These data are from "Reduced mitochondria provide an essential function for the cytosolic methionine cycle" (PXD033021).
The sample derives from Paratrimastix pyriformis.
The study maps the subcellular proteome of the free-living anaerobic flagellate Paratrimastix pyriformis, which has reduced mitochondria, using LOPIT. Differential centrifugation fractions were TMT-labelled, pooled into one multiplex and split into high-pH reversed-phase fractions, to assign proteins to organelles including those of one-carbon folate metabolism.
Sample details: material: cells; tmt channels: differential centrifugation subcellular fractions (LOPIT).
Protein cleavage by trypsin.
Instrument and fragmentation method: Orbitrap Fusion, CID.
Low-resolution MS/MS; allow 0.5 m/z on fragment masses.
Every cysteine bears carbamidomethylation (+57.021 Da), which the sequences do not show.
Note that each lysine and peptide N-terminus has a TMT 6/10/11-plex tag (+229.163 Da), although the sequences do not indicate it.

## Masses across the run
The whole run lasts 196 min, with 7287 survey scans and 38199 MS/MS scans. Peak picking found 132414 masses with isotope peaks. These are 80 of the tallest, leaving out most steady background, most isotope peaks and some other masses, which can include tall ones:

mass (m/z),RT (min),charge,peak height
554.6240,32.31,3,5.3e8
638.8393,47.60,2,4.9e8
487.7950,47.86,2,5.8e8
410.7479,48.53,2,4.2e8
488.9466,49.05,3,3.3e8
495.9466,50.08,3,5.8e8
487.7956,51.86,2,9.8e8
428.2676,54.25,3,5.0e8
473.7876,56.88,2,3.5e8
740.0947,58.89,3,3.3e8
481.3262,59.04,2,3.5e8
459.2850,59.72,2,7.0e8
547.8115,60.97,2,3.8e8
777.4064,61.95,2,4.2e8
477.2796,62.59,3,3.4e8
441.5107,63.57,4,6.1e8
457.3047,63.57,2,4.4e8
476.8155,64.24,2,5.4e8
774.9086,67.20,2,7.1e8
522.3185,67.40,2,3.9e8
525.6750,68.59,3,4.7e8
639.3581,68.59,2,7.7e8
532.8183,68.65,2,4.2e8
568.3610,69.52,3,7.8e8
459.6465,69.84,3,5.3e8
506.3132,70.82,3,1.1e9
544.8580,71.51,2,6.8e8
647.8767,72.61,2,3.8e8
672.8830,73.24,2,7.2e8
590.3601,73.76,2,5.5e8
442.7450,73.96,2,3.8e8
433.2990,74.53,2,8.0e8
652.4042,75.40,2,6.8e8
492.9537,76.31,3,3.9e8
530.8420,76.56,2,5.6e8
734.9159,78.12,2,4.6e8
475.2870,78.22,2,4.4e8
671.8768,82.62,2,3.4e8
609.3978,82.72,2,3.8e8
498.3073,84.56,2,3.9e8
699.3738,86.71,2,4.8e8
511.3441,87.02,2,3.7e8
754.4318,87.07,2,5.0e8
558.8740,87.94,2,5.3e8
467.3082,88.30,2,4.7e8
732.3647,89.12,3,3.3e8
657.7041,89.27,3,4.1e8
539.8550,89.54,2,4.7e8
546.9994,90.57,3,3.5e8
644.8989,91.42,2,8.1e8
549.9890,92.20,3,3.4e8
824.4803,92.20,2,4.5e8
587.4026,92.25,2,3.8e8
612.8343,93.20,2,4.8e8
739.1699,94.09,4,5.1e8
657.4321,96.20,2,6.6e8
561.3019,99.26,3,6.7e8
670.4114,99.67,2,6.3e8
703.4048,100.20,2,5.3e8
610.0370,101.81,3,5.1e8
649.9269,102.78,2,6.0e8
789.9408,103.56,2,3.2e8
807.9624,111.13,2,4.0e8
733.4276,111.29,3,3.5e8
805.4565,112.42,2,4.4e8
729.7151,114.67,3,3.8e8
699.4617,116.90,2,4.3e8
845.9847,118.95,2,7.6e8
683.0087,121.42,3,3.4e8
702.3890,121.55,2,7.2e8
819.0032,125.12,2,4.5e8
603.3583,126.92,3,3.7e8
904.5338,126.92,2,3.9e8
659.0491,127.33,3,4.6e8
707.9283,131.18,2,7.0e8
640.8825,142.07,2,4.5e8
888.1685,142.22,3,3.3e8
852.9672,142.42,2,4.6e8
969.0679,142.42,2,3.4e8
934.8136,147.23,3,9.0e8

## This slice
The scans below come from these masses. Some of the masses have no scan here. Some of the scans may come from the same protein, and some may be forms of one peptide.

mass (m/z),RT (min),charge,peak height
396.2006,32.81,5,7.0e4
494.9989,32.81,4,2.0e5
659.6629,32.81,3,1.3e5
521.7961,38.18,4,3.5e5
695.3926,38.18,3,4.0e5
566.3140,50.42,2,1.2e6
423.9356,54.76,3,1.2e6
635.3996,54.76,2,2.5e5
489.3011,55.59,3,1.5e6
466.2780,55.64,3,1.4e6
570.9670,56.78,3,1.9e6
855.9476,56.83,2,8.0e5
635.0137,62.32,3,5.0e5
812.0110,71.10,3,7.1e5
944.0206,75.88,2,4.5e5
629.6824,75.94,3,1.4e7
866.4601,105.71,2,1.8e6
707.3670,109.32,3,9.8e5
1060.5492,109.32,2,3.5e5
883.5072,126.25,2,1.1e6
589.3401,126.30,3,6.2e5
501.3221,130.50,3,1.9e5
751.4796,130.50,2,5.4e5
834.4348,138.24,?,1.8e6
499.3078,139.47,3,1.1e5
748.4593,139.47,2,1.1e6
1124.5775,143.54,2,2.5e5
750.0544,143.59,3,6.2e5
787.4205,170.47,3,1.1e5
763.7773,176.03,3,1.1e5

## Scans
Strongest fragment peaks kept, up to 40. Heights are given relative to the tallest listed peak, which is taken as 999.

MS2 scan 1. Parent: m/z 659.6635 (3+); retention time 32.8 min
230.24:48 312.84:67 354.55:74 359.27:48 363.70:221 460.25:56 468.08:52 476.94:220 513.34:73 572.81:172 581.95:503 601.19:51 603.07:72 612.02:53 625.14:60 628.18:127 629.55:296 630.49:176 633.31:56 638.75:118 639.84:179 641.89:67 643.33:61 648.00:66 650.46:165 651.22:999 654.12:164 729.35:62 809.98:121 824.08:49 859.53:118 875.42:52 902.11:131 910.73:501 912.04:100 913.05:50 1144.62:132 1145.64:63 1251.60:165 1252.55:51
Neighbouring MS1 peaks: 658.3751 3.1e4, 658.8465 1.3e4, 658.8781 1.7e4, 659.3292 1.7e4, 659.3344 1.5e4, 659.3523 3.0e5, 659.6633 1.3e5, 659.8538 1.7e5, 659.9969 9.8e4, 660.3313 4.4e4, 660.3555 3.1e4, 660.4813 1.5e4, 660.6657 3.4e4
Interpretation: EHQAQELADEEHRR
Probability: 0.99
Could also be: nothing close
Marked peaks: 363.70: y(5)++; 513.34: y(8)++; 641.89: y(10)++; 809.98: y(13)++; 359.27: b(1); 312.84: b(3)++; 476.94: b(6)++; 1251.60: b(9); 824.08: b(12)++; 902.11: b(13)++; 1252.55: b(9) M+1

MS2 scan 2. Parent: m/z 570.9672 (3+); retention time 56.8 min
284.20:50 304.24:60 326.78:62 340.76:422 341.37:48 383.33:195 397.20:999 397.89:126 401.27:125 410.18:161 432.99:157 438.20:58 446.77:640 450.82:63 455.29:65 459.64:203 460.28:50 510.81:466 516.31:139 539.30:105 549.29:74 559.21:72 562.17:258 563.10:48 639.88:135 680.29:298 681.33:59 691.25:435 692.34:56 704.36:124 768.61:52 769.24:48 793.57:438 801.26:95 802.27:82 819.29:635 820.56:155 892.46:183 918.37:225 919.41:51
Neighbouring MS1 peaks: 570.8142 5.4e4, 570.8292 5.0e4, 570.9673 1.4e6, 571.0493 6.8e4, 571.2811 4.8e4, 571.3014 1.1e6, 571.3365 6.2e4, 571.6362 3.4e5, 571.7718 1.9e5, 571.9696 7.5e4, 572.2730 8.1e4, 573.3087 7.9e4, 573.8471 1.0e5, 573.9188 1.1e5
Interpretation: HAEILVQEEEER
Probability: 0.99
Could also be: nothing close
Marked peaks: 304.24: y(2); 432.99: y(3); 562.17: y(4); 691.25: y(5); 819.29: y(6); 918.37: y(7); 459.64: y(7)++; 516.31: y(8)++; 438.20: b(2); 284.20: b(3)++; 680.29: b(4); 340.76: b(4)++; 793.57: b(5); 397.20: b(5)++; 892.46: b(6); 446.77: b(6)++; 510.81: b(7)++; 639.88: b(9)++; 704.36: b(10)++; 801.26: y(6)-H2O; 401.27: y(6)-H2O++; 450.82: y(7)-H2O++; 549.29: b(3)-H2O; 539.30: a(3); 410.18: a(2) or y(6)++; 563.10: y(4) M+1; 681.33: b(4) M+1; 692.34: y(5) M+1; 919.41: y(7) M+1

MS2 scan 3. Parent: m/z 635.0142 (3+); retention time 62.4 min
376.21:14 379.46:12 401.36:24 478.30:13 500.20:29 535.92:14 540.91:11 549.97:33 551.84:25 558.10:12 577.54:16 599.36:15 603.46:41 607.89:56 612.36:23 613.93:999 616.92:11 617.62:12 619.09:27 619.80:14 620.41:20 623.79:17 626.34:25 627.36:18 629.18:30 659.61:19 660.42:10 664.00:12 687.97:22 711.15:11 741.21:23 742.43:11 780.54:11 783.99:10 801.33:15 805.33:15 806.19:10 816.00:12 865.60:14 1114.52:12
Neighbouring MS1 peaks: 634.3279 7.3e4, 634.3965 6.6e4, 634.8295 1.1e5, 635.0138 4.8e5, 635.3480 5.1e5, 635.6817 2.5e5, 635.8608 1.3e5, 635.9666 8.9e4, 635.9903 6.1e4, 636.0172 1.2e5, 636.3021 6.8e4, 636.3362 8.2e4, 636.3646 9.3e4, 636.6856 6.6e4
Interpretation: RGETQPTVEM(+15.99)IAAVR
Probability: 0.90
Could also be: nothing close
Marked peaks: 551.84: y(10)++; 401.36: b(5)++; 500.20: b(7)++; 549.97: b(8)++; 613.93: b(9)++; 687.97: b(10)++; 629.18: parent-H2O+++

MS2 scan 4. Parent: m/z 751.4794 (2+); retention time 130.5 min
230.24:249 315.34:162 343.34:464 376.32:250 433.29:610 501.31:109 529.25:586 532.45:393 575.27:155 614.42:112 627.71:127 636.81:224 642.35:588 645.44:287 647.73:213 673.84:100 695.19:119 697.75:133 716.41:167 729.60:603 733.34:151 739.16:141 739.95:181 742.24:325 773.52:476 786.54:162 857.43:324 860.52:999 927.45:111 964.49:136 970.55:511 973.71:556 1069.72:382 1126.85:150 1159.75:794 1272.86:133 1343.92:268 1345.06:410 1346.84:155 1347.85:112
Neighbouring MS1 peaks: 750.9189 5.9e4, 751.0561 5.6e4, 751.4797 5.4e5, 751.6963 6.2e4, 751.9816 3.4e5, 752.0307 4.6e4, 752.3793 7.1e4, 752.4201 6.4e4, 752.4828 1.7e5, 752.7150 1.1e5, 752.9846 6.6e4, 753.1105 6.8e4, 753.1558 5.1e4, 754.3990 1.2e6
Interpretation: LWLSGALVGK
Probability: 0.99
Could also be: nothing close
Marked peaks: 376.32: y(1); 433.29: y(2); 532.45: y(3); 645.44: y(4); 716.41: y(5); 773.52: y(6); 860.52: y(7); 973.71: y(8); 1159.75: y(9); 343.34: b(1); 529.25: b(2); 642.35: b(3); 729.60: b(4); 786.54: b(5); 857.43: b(6); 970.55: b(7); 1069.72: b(8); 1126.85: b(9); 315.34: a(1); 501.31: a(2); 614.42: a(3); 742.24: parent-H2O++

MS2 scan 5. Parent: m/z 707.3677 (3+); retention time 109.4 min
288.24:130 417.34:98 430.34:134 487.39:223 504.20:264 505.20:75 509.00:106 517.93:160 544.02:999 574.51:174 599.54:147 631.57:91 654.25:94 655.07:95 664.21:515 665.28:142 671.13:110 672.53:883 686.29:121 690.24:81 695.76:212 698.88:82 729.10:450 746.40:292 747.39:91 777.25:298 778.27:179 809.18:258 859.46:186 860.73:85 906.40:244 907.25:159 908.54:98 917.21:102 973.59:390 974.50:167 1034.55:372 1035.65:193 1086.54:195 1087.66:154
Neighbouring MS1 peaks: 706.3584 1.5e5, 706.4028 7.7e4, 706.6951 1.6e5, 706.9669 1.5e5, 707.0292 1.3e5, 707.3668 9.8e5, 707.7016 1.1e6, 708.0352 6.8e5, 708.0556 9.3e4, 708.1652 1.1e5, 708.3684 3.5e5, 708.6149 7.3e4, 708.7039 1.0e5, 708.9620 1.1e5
Interpretation: ATQSEINIQEICSEIR
Probability: 0.99
Could also be: nothing close
Marked peaks: 288.24: y(2); 417.34: y(3); 504.20: y(4); 664.21: y(5); 777.25: y(6); 906.40: y(7); 1034.55: y(8); 517.93: y(8)++; 574.51: y(9)++; 631.57: y(10)++; 746.40: b(5); 859.46: b(6); 430.34: b(6)++; 1086.54: b(8); 544.02: b(8)++; 672.53: b(10)++; 729.10: b(11)++; 809.18: b(12)++; 917.21: b(14)++; 973.59: b(15)++; 505.20: y(4) M+1; 665.28: y(5) M+1; 747.39: b(5) M+1; 778.27: y(6) M+1; 907.25: y(7) M+1; 1035.65: y(8) M+1; 1087.66: b(8) M+1

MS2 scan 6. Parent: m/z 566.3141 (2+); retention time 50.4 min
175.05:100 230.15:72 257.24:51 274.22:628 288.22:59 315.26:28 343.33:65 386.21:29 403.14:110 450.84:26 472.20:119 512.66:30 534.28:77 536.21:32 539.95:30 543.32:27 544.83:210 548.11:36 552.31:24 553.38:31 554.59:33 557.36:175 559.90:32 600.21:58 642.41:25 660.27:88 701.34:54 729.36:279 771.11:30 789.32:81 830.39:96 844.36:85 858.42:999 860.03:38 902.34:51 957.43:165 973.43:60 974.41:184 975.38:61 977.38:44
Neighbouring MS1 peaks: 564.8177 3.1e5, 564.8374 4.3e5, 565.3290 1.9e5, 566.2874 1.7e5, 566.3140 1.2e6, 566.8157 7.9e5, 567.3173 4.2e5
Interpretation: LEQEEVR
Probability: 0.99
Could also be: nothing close
Marked peaks: 175.05: y(1); 274.22: y(2); 403.14: y(3); 660.27: y(5); 789.32: y(6); 343.33: b(1); 472.20: b(2); 600.21: b(3); 729.36: b(4); 858.42: b(5); 957.43: b(6); 642.41: y(5)-H2O; 315.26: a(1); 701.34: a(4); 830.39: a(5); 557.36: parent-H2O++

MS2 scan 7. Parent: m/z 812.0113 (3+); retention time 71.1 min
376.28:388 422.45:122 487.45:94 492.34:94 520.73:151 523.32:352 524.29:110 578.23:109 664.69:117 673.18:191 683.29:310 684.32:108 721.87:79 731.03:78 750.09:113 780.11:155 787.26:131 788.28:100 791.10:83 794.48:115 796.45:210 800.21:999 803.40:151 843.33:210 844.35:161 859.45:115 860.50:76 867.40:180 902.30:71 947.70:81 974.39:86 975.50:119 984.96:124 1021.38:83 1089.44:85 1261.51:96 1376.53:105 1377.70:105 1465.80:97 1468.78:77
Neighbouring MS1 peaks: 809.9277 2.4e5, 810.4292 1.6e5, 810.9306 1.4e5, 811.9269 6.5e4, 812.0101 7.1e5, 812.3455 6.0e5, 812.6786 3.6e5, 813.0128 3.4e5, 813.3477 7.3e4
Interpretation: AGEGEGEDDGDDGGTCCFK
Probability: 0.99
Could also be: nothing close
Marked peaks: 376.28: y(1); 523.32: y(2); 683.29: y(3); 843.33: y(4); 422.45: y(4)++; 731.03: y(11)++; 487.45: b(3); 859.45: b(7); 1089.44: b(9); 1261.51: b(11); 1376.53: b(12); 796.45: b(15)++; 721.87: y(11)-H2O++; 787.26: b(15)-H2O++; 867.40: b(16)-H2O++; 673.18: b(5) or y(10)++; 974.39: b(8) or y(16)++; 524.29: y(2) M+1; 684.32: y(3) M+1; 860.50: b(7) M+1; 1377.70: b(12) M+1

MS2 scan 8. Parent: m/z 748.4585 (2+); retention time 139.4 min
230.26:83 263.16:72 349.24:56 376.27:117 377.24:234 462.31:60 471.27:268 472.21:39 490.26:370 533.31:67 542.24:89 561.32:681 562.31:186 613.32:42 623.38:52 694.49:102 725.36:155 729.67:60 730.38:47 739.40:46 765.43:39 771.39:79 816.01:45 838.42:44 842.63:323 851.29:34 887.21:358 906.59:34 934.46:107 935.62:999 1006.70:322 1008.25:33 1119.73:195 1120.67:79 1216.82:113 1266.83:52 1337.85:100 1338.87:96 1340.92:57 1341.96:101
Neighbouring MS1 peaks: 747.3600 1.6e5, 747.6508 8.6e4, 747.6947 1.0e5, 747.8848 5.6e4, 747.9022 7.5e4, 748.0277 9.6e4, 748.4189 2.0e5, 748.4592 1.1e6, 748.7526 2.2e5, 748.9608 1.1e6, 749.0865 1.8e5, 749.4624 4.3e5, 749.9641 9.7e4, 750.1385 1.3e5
Interpretation: FLAPLYWK
Probability: 0.99
Could also be: nothing close
Marked peaks: 376.27: y(1); 725.36: y(3); 838.42: y(4); 935.62: y(5); 1006.70: y(6); 1119.73: y(7); 377.24: b(1); 490.26: b(2); 561.32: b(3); 771.39: b(5); 934.46: b(6); 349.24: a(1); 462.31: a(2); 533.31: a(3); 906.59: a(6); 739.40: parent-H2O++

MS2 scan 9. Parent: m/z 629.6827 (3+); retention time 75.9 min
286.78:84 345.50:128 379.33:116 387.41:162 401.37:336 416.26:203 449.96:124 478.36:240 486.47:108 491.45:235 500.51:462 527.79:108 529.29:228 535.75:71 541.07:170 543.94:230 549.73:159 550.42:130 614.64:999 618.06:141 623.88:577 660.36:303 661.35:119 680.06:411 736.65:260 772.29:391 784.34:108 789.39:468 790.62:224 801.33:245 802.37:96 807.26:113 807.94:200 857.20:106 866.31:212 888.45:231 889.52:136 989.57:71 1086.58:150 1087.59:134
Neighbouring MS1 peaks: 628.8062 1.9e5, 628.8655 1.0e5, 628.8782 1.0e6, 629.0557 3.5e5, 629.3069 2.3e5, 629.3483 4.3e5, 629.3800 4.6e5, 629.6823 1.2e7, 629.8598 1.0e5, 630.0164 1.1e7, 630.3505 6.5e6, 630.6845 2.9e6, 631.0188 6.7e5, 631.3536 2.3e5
Compared with scan 3, the neutral mass is about 15.99 Da lighter. Recurring here: scan 3's b(5)++, b(7)++ and b(8)++. Moved by the same mass, divided by the ion's charge: that scan's b(10)++ to 680.06, y(10)++ to 543.94.
Interpretation: RGETQPTVEMIAAVR
Probability: 0.99
Could also be: nothing close
Marked peaks: 416.26: y(4); 529.29: y(5); 660.36: y(6); 789.39: y(7); 888.45: y(8); 989.57: y(9); 1086.58: y(10); 543.94: y(10)++; 286.78: b(3)++; 801.33: b(5); 401.37: b(5)++; 449.96: b(6)++; 500.51: b(7)++; 549.73: b(8)++; 614.64: b(9)++; 680.06: b(10)++; 736.65: b(11)++; 772.29: b(12)++; 807.26: b(13)++; 857.20: b(14)++; 486.47: y(9)-H2O++; 535.75: y(10)-NH3++; 784.34: b(5)-NH3; 491.45: b(7)-H2O++; 623.88: parent-H2O+++; 661.35: y(6) M+1; 802.37: b(5) M+1; 889.52: y(8) M+1

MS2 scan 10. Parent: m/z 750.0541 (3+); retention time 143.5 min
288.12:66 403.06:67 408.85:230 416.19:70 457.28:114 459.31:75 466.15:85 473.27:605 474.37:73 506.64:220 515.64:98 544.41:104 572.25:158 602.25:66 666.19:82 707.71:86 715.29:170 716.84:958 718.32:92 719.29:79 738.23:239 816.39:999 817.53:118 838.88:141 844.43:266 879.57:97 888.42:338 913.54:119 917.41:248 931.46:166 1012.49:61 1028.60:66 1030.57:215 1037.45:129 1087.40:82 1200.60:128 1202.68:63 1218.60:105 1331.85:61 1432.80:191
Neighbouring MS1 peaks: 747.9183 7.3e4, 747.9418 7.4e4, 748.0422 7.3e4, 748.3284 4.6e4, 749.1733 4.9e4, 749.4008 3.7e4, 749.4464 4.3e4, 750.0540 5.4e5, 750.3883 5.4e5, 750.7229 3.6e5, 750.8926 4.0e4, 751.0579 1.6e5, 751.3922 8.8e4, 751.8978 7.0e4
Interpretation: WDAIESVGDETPFVGQLR
Probability: 0.99
Could also be: nothing close
Marked peaks: 288.12: y(2); 473.27: y(4); 572.25: y(5); 816.39: y(7); 408.85: y(7)++; 459.31: y(8)++; 1218.60: y(11); 602.25: b(3); 715.29: b(4); 844.43: b(5); 931.46: b(6); 1030.57: b(7); 1087.40: b(8); 544.41: b(8)++; 1202.68: b(9); 1331.85: b(10); 666.19: b(10)++; 1432.80: b(11); 716.84: b(11)++; 838.88: b(13)++; 888.42: b(14)++; 1037.45: b(17)++; 1200.60: y(11)-H2O; 913.54: b(6)-H2O; 1012.49: b(7)-H2O; 879.57: b(14)-H2O++; 474.37: y(4) M+1; 817.53: y(7) M+1

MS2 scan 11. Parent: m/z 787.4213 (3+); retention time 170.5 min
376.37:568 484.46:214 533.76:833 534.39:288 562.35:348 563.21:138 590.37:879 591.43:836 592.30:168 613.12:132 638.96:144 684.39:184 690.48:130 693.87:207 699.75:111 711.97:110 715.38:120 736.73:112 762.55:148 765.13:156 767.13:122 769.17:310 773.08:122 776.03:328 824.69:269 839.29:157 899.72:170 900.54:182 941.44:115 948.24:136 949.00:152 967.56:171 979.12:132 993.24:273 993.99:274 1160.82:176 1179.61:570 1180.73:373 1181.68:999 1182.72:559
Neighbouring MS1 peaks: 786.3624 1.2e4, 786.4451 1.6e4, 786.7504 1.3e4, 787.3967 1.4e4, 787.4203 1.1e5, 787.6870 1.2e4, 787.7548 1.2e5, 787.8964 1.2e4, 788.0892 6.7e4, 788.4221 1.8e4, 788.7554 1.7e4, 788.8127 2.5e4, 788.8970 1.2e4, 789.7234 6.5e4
Interpretation: M(+15.99)DM(+15.99)SIQVIPFIDFWK
Probability: 0.99
Could also be: nothing close
Marked peaks: 376.37: y(1); 562.35: y(2); 824.69: y(4); 1181.68: y(7); 839.29: b(5); 967.56: b(6); 484.46: b(6)++; 533.76: b(7)++; 1179.61: b(8); 590.37: b(8)++; 769.17: b(11)++; 638.96: b(9)++ or y(8)-H2O++; 563.21: y(2) M+1; 1180.73: b(8) M+1; 1182.72: y(7) M+1

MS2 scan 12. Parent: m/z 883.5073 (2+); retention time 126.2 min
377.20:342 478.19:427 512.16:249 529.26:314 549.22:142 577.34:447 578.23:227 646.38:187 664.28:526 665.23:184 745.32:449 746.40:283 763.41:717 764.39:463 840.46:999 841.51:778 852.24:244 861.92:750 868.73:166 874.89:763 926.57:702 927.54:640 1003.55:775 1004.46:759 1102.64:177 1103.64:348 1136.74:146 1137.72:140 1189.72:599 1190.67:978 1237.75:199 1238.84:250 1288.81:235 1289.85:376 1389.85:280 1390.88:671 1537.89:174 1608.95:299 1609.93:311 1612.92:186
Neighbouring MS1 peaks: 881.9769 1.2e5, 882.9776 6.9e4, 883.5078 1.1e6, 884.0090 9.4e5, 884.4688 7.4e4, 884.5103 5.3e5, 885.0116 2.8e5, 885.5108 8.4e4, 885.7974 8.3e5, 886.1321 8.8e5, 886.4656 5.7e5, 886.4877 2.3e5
Interpretation: FTVSVYPITPGSLR
Probability: 0.99
Could also be: nothing close
Marked peaks: 529.26: y(5); 840.46: y(8); 1003.55: y(9); 1102.64: y(10); 1189.72: y(11); 1288.81: y(12); 1389.85: y(13); 377.20: b(1); 478.19: b(2); 577.34: b(3); 664.28: b(4); 763.41: b(5); 926.57: b(6); 1136.74: b(8); 1237.75: b(9); 512.16: y(5)-NH3; 646.38: b(4)-H2O; 745.32: b(5)-H2O; 549.22: a(3); 874.89: parent-H2O++; 578.23: b(3) M+1; 665.23: b(4) M+1; 746.40: b(5)-H2O M+1; 764.39: b(5) M+1

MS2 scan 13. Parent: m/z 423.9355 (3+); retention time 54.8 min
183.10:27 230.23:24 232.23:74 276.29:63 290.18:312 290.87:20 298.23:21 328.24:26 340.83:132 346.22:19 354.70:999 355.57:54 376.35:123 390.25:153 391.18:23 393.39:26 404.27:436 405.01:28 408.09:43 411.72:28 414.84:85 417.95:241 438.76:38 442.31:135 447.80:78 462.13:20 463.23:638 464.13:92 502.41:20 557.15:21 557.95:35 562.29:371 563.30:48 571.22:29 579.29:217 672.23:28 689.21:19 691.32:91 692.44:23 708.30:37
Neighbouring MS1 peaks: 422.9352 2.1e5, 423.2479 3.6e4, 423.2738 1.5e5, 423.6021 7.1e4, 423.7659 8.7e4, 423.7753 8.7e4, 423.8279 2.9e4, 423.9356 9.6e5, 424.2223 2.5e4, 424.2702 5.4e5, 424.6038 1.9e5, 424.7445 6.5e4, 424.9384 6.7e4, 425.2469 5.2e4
Interpretation: VLHEVSK
Probability: 0.99
Could also be: nothing close
Marked peaks: 376.35: y(1); 463.23: y(2); 562.29: y(3); 691.32: y(4); 414.84: y(5)++; 442.31: b(2); 579.29: b(3); 290.18: b(3)++; 708.30: b(4); 354.70: b(4)++; 404.27: b(5)++; 447.80: b(6)++; 417.95: parent-H2O+++; 464.13: y(2) M+1; 563.30: y(3) M+1; 692.44: y(4) M+1

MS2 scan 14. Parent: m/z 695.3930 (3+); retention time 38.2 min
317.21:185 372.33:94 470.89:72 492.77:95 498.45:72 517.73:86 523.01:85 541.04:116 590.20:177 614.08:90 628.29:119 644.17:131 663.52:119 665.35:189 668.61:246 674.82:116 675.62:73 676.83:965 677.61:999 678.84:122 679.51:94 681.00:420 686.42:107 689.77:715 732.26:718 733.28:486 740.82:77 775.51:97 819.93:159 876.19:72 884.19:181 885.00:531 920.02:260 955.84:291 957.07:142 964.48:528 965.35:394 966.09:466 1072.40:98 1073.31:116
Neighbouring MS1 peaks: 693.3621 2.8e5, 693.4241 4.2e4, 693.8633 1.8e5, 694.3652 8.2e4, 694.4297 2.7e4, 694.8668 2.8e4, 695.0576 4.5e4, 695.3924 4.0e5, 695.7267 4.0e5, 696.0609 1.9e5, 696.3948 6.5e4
Interpretation: KRPTAPGADGASAEAAR
Probability: 0.99
Could also be: nothing close
Marked peaks: 317.21: y(3); 732.26: y(8); 1072.40: y(12); 372.33: b(2)++; 676.83: b(9)++; 470.89: b(10)+++; 819.93: b(13)++; 590.20: b(14)+++; 920.02: b(15)++; 955.84: b(16)++; 775.51: b(12)-H2O++; 689.77: parent-H2O+++

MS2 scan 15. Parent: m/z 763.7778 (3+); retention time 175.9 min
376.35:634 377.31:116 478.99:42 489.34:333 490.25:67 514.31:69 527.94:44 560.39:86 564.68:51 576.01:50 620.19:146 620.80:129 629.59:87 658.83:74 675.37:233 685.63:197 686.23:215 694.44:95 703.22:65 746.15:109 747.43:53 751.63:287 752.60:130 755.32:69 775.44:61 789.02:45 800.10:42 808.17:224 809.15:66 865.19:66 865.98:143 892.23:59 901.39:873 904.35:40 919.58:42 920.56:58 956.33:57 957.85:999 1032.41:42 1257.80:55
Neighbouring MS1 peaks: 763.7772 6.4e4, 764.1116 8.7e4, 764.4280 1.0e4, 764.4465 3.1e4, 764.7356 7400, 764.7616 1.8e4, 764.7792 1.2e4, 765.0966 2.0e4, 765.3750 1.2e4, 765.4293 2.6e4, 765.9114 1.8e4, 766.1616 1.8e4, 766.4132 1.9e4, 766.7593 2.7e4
Interpretation: SPVSATLAATEIMLN(+0.98)AIK
Probability: 0.90
Could also be: nothing close
Marked peaks: 376.35: y(1); 489.34: y(2); 560.39: y(3); 675.37: y(4); 919.58: y(6); 703.22: y(11)++; 514.31: b(9)++; 1257.80: b(11); 629.59: b(11)++; 686.23: b(12)++; 751.63: b(13)++; 808.17: b(14)++; 957.85: b(17)++; 620.19: b(11)-H2O++; 901.39: b(16)++ or y(6)-H2O; 377.31: y(1) M+1; 490.25: y(2) M+1

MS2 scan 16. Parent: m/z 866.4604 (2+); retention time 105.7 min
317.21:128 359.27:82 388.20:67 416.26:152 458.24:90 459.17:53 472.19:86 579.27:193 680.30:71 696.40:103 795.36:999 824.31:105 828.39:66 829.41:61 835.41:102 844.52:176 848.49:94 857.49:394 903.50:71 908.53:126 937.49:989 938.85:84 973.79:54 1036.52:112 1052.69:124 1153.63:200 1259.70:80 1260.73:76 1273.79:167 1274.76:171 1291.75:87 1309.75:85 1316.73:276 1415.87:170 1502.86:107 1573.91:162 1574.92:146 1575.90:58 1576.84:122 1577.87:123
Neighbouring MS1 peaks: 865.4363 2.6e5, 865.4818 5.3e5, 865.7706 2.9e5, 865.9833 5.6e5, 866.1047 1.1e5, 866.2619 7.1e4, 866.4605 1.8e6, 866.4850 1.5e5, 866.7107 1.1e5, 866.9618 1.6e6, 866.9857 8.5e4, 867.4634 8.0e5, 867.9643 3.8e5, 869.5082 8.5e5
Interpretation: SVYTDLQSSVFTR
Probability: 0.99
Could also be: nothing close
Marked peaks: 696.40: y(6); 824.31: y(7); 937.49: y(8); 1052.69: y(9); 1153.63: y(10); 1316.73: y(11); 1415.87: y(12); 317.21: b(1); 416.26: b(2); 579.27: b(3); 680.30: b(4); 795.36: b(5); 908.53: b(6); 1036.52: b(7); 1309.75: b(10); 1291.75: b(10)-H2O; 388.20: a(2); 857.49: parent-H2O++

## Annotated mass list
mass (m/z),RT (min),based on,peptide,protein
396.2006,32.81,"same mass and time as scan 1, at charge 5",EHQAQELADEEHRR,Uncharacterized protein (A0ABQ8UHY6)
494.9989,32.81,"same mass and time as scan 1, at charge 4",EHQAQELADEEHRR,Uncharacterized protein (A0ABQ8UHY6)
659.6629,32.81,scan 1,EHQAQELADEEHRR,Uncharacterized protein (A0ABQ8UHY6)
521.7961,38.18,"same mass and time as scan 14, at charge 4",KRPTAPGADGASAEAAR,Serine/threonine-protein kinase 4 (A0ABQ8UKB5)
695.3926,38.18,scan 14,KRPTAPGADGASAEAAR,Serine/threonine-protein kinase 4 (A0ABQ8UKB5)
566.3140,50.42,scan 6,LEQEEVR,Uncharacterized protein (A0ABQ8UHY6)
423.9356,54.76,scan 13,VLHEVSK,Serine/threonine-protein kinase 4 (A0ABQ8UKB5)
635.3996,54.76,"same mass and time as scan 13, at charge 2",VLHEVSK,Serine/threonine-protein kinase 4 (A0ABQ8UKB5)
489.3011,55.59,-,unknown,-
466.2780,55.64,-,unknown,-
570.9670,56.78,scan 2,HAEILVQEEEER,Uncharacterized protein (A0ABQ8UHY6)
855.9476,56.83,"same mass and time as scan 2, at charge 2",HAEILVQEEEER,Uncharacterized protein (A0ABQ8UHY6)
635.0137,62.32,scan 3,RGETQPTVEM(+15.99)IAAVR,deoxyribose-phosphate aldolase (A0ABQ8ULX1)
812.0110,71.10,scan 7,AGEGEGEDDGDDGGTCCFK,Serine/threonine-protein kinase 4 (A0ABQ8UKB5)
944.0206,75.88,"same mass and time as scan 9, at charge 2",RGETQPTVEMIAAVR,deoxyribose-phosphate aldolase (A0ABQ8ULX1)
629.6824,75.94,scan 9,RGETQPTVEMIAAVR,deoxyribose-phosphate aldolase (A0ABQ8ULX1)
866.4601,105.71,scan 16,SVYTDLQSSVFTR,Uncharacterized protein (A0ABQ8UZ49)
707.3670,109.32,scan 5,ATQSEINIQEICSEIR,Vps53 (A0ABQ8UMX6)
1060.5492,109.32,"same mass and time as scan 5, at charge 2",ATQSEINIQEICSEIR,Vps53 (A0ABQ8UMX6)
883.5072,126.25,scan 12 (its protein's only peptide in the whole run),FTVSVYPITPGSLR,Uncharacterized protein (A0ABQ8UYK7) (rests on one peptide)
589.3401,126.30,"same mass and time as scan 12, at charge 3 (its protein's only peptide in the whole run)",FTVSVYPITPGSLR,Uncharacterized protein (A0ABQ8UYK7) (rests on one peptide)
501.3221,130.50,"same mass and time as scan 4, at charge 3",LWLSGALVGK,deoxyribose-phosphate aldolase (A0ABQ8ULX1)
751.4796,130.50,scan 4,LWLSGALVGK,deoxyribose-phosphate aldolase (A0ABQ8ULX1)
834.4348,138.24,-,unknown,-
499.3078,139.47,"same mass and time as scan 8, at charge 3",FLAPLYWK,Vps53 (A0ABQ8UMX6)
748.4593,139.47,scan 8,FLAPLYWK,Vps53 (A0ABQ8UMX6)
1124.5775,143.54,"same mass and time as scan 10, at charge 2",WDAIESVGDETPFVGQLR,Vps53 (A0ABQ8UMX6)
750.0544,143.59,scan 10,WDAIESVGDETPFVGQLR,Vps53 (A0ABQ8UMX6)
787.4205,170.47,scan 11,M(+15.99)DM(+15.99)SIQVIPFIDFWK,Uncharacterized protein (A0ABQ8UZ49)
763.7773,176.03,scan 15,SPVSATLAATEIMLN(+0.98)AIK,deoxyribose-phosphate aldolase (A0ABQ8ULX1)

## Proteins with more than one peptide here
- Scans 1, 2 and 6: 3 peptides of Uncharacterized protein (PAPYR_6618, A0ABQ8UHY6). These scans cover residues 131-137, 288-299 and 340-353 of its 483 residues.
- Scans 3, 4, 9 and 15: 3 peptides of deoxyribose-phosphate aldolase (PAPYR_5681, A0ABQ8ULX1). These scans cover residues 84-93, 335-349 and 395-412 of its 480 residues.
- Scans 5, 8 and 10: 3 peptides of Vps53 (PAPYR_3146, A0ABQ8UMX6). These scans cover residues 113-128, 573-590 and 603-610 of its 764 residues.
- Scans 7, 13 and 14: 3 peptides of Serine/threonine-protein kinase 4 (PAPYR_4409, A0ABQ8UKB5). These scans cover residues 331-349, 763-769 and 1765-1781 of its 2547 residues.
- Scans 11 and 16: 2 peptides of Uncharacterized protein (PAPYR_1210, A0ABQ8UZ49). These scans cover residues 56-68 and 200-214 of its 244 residues.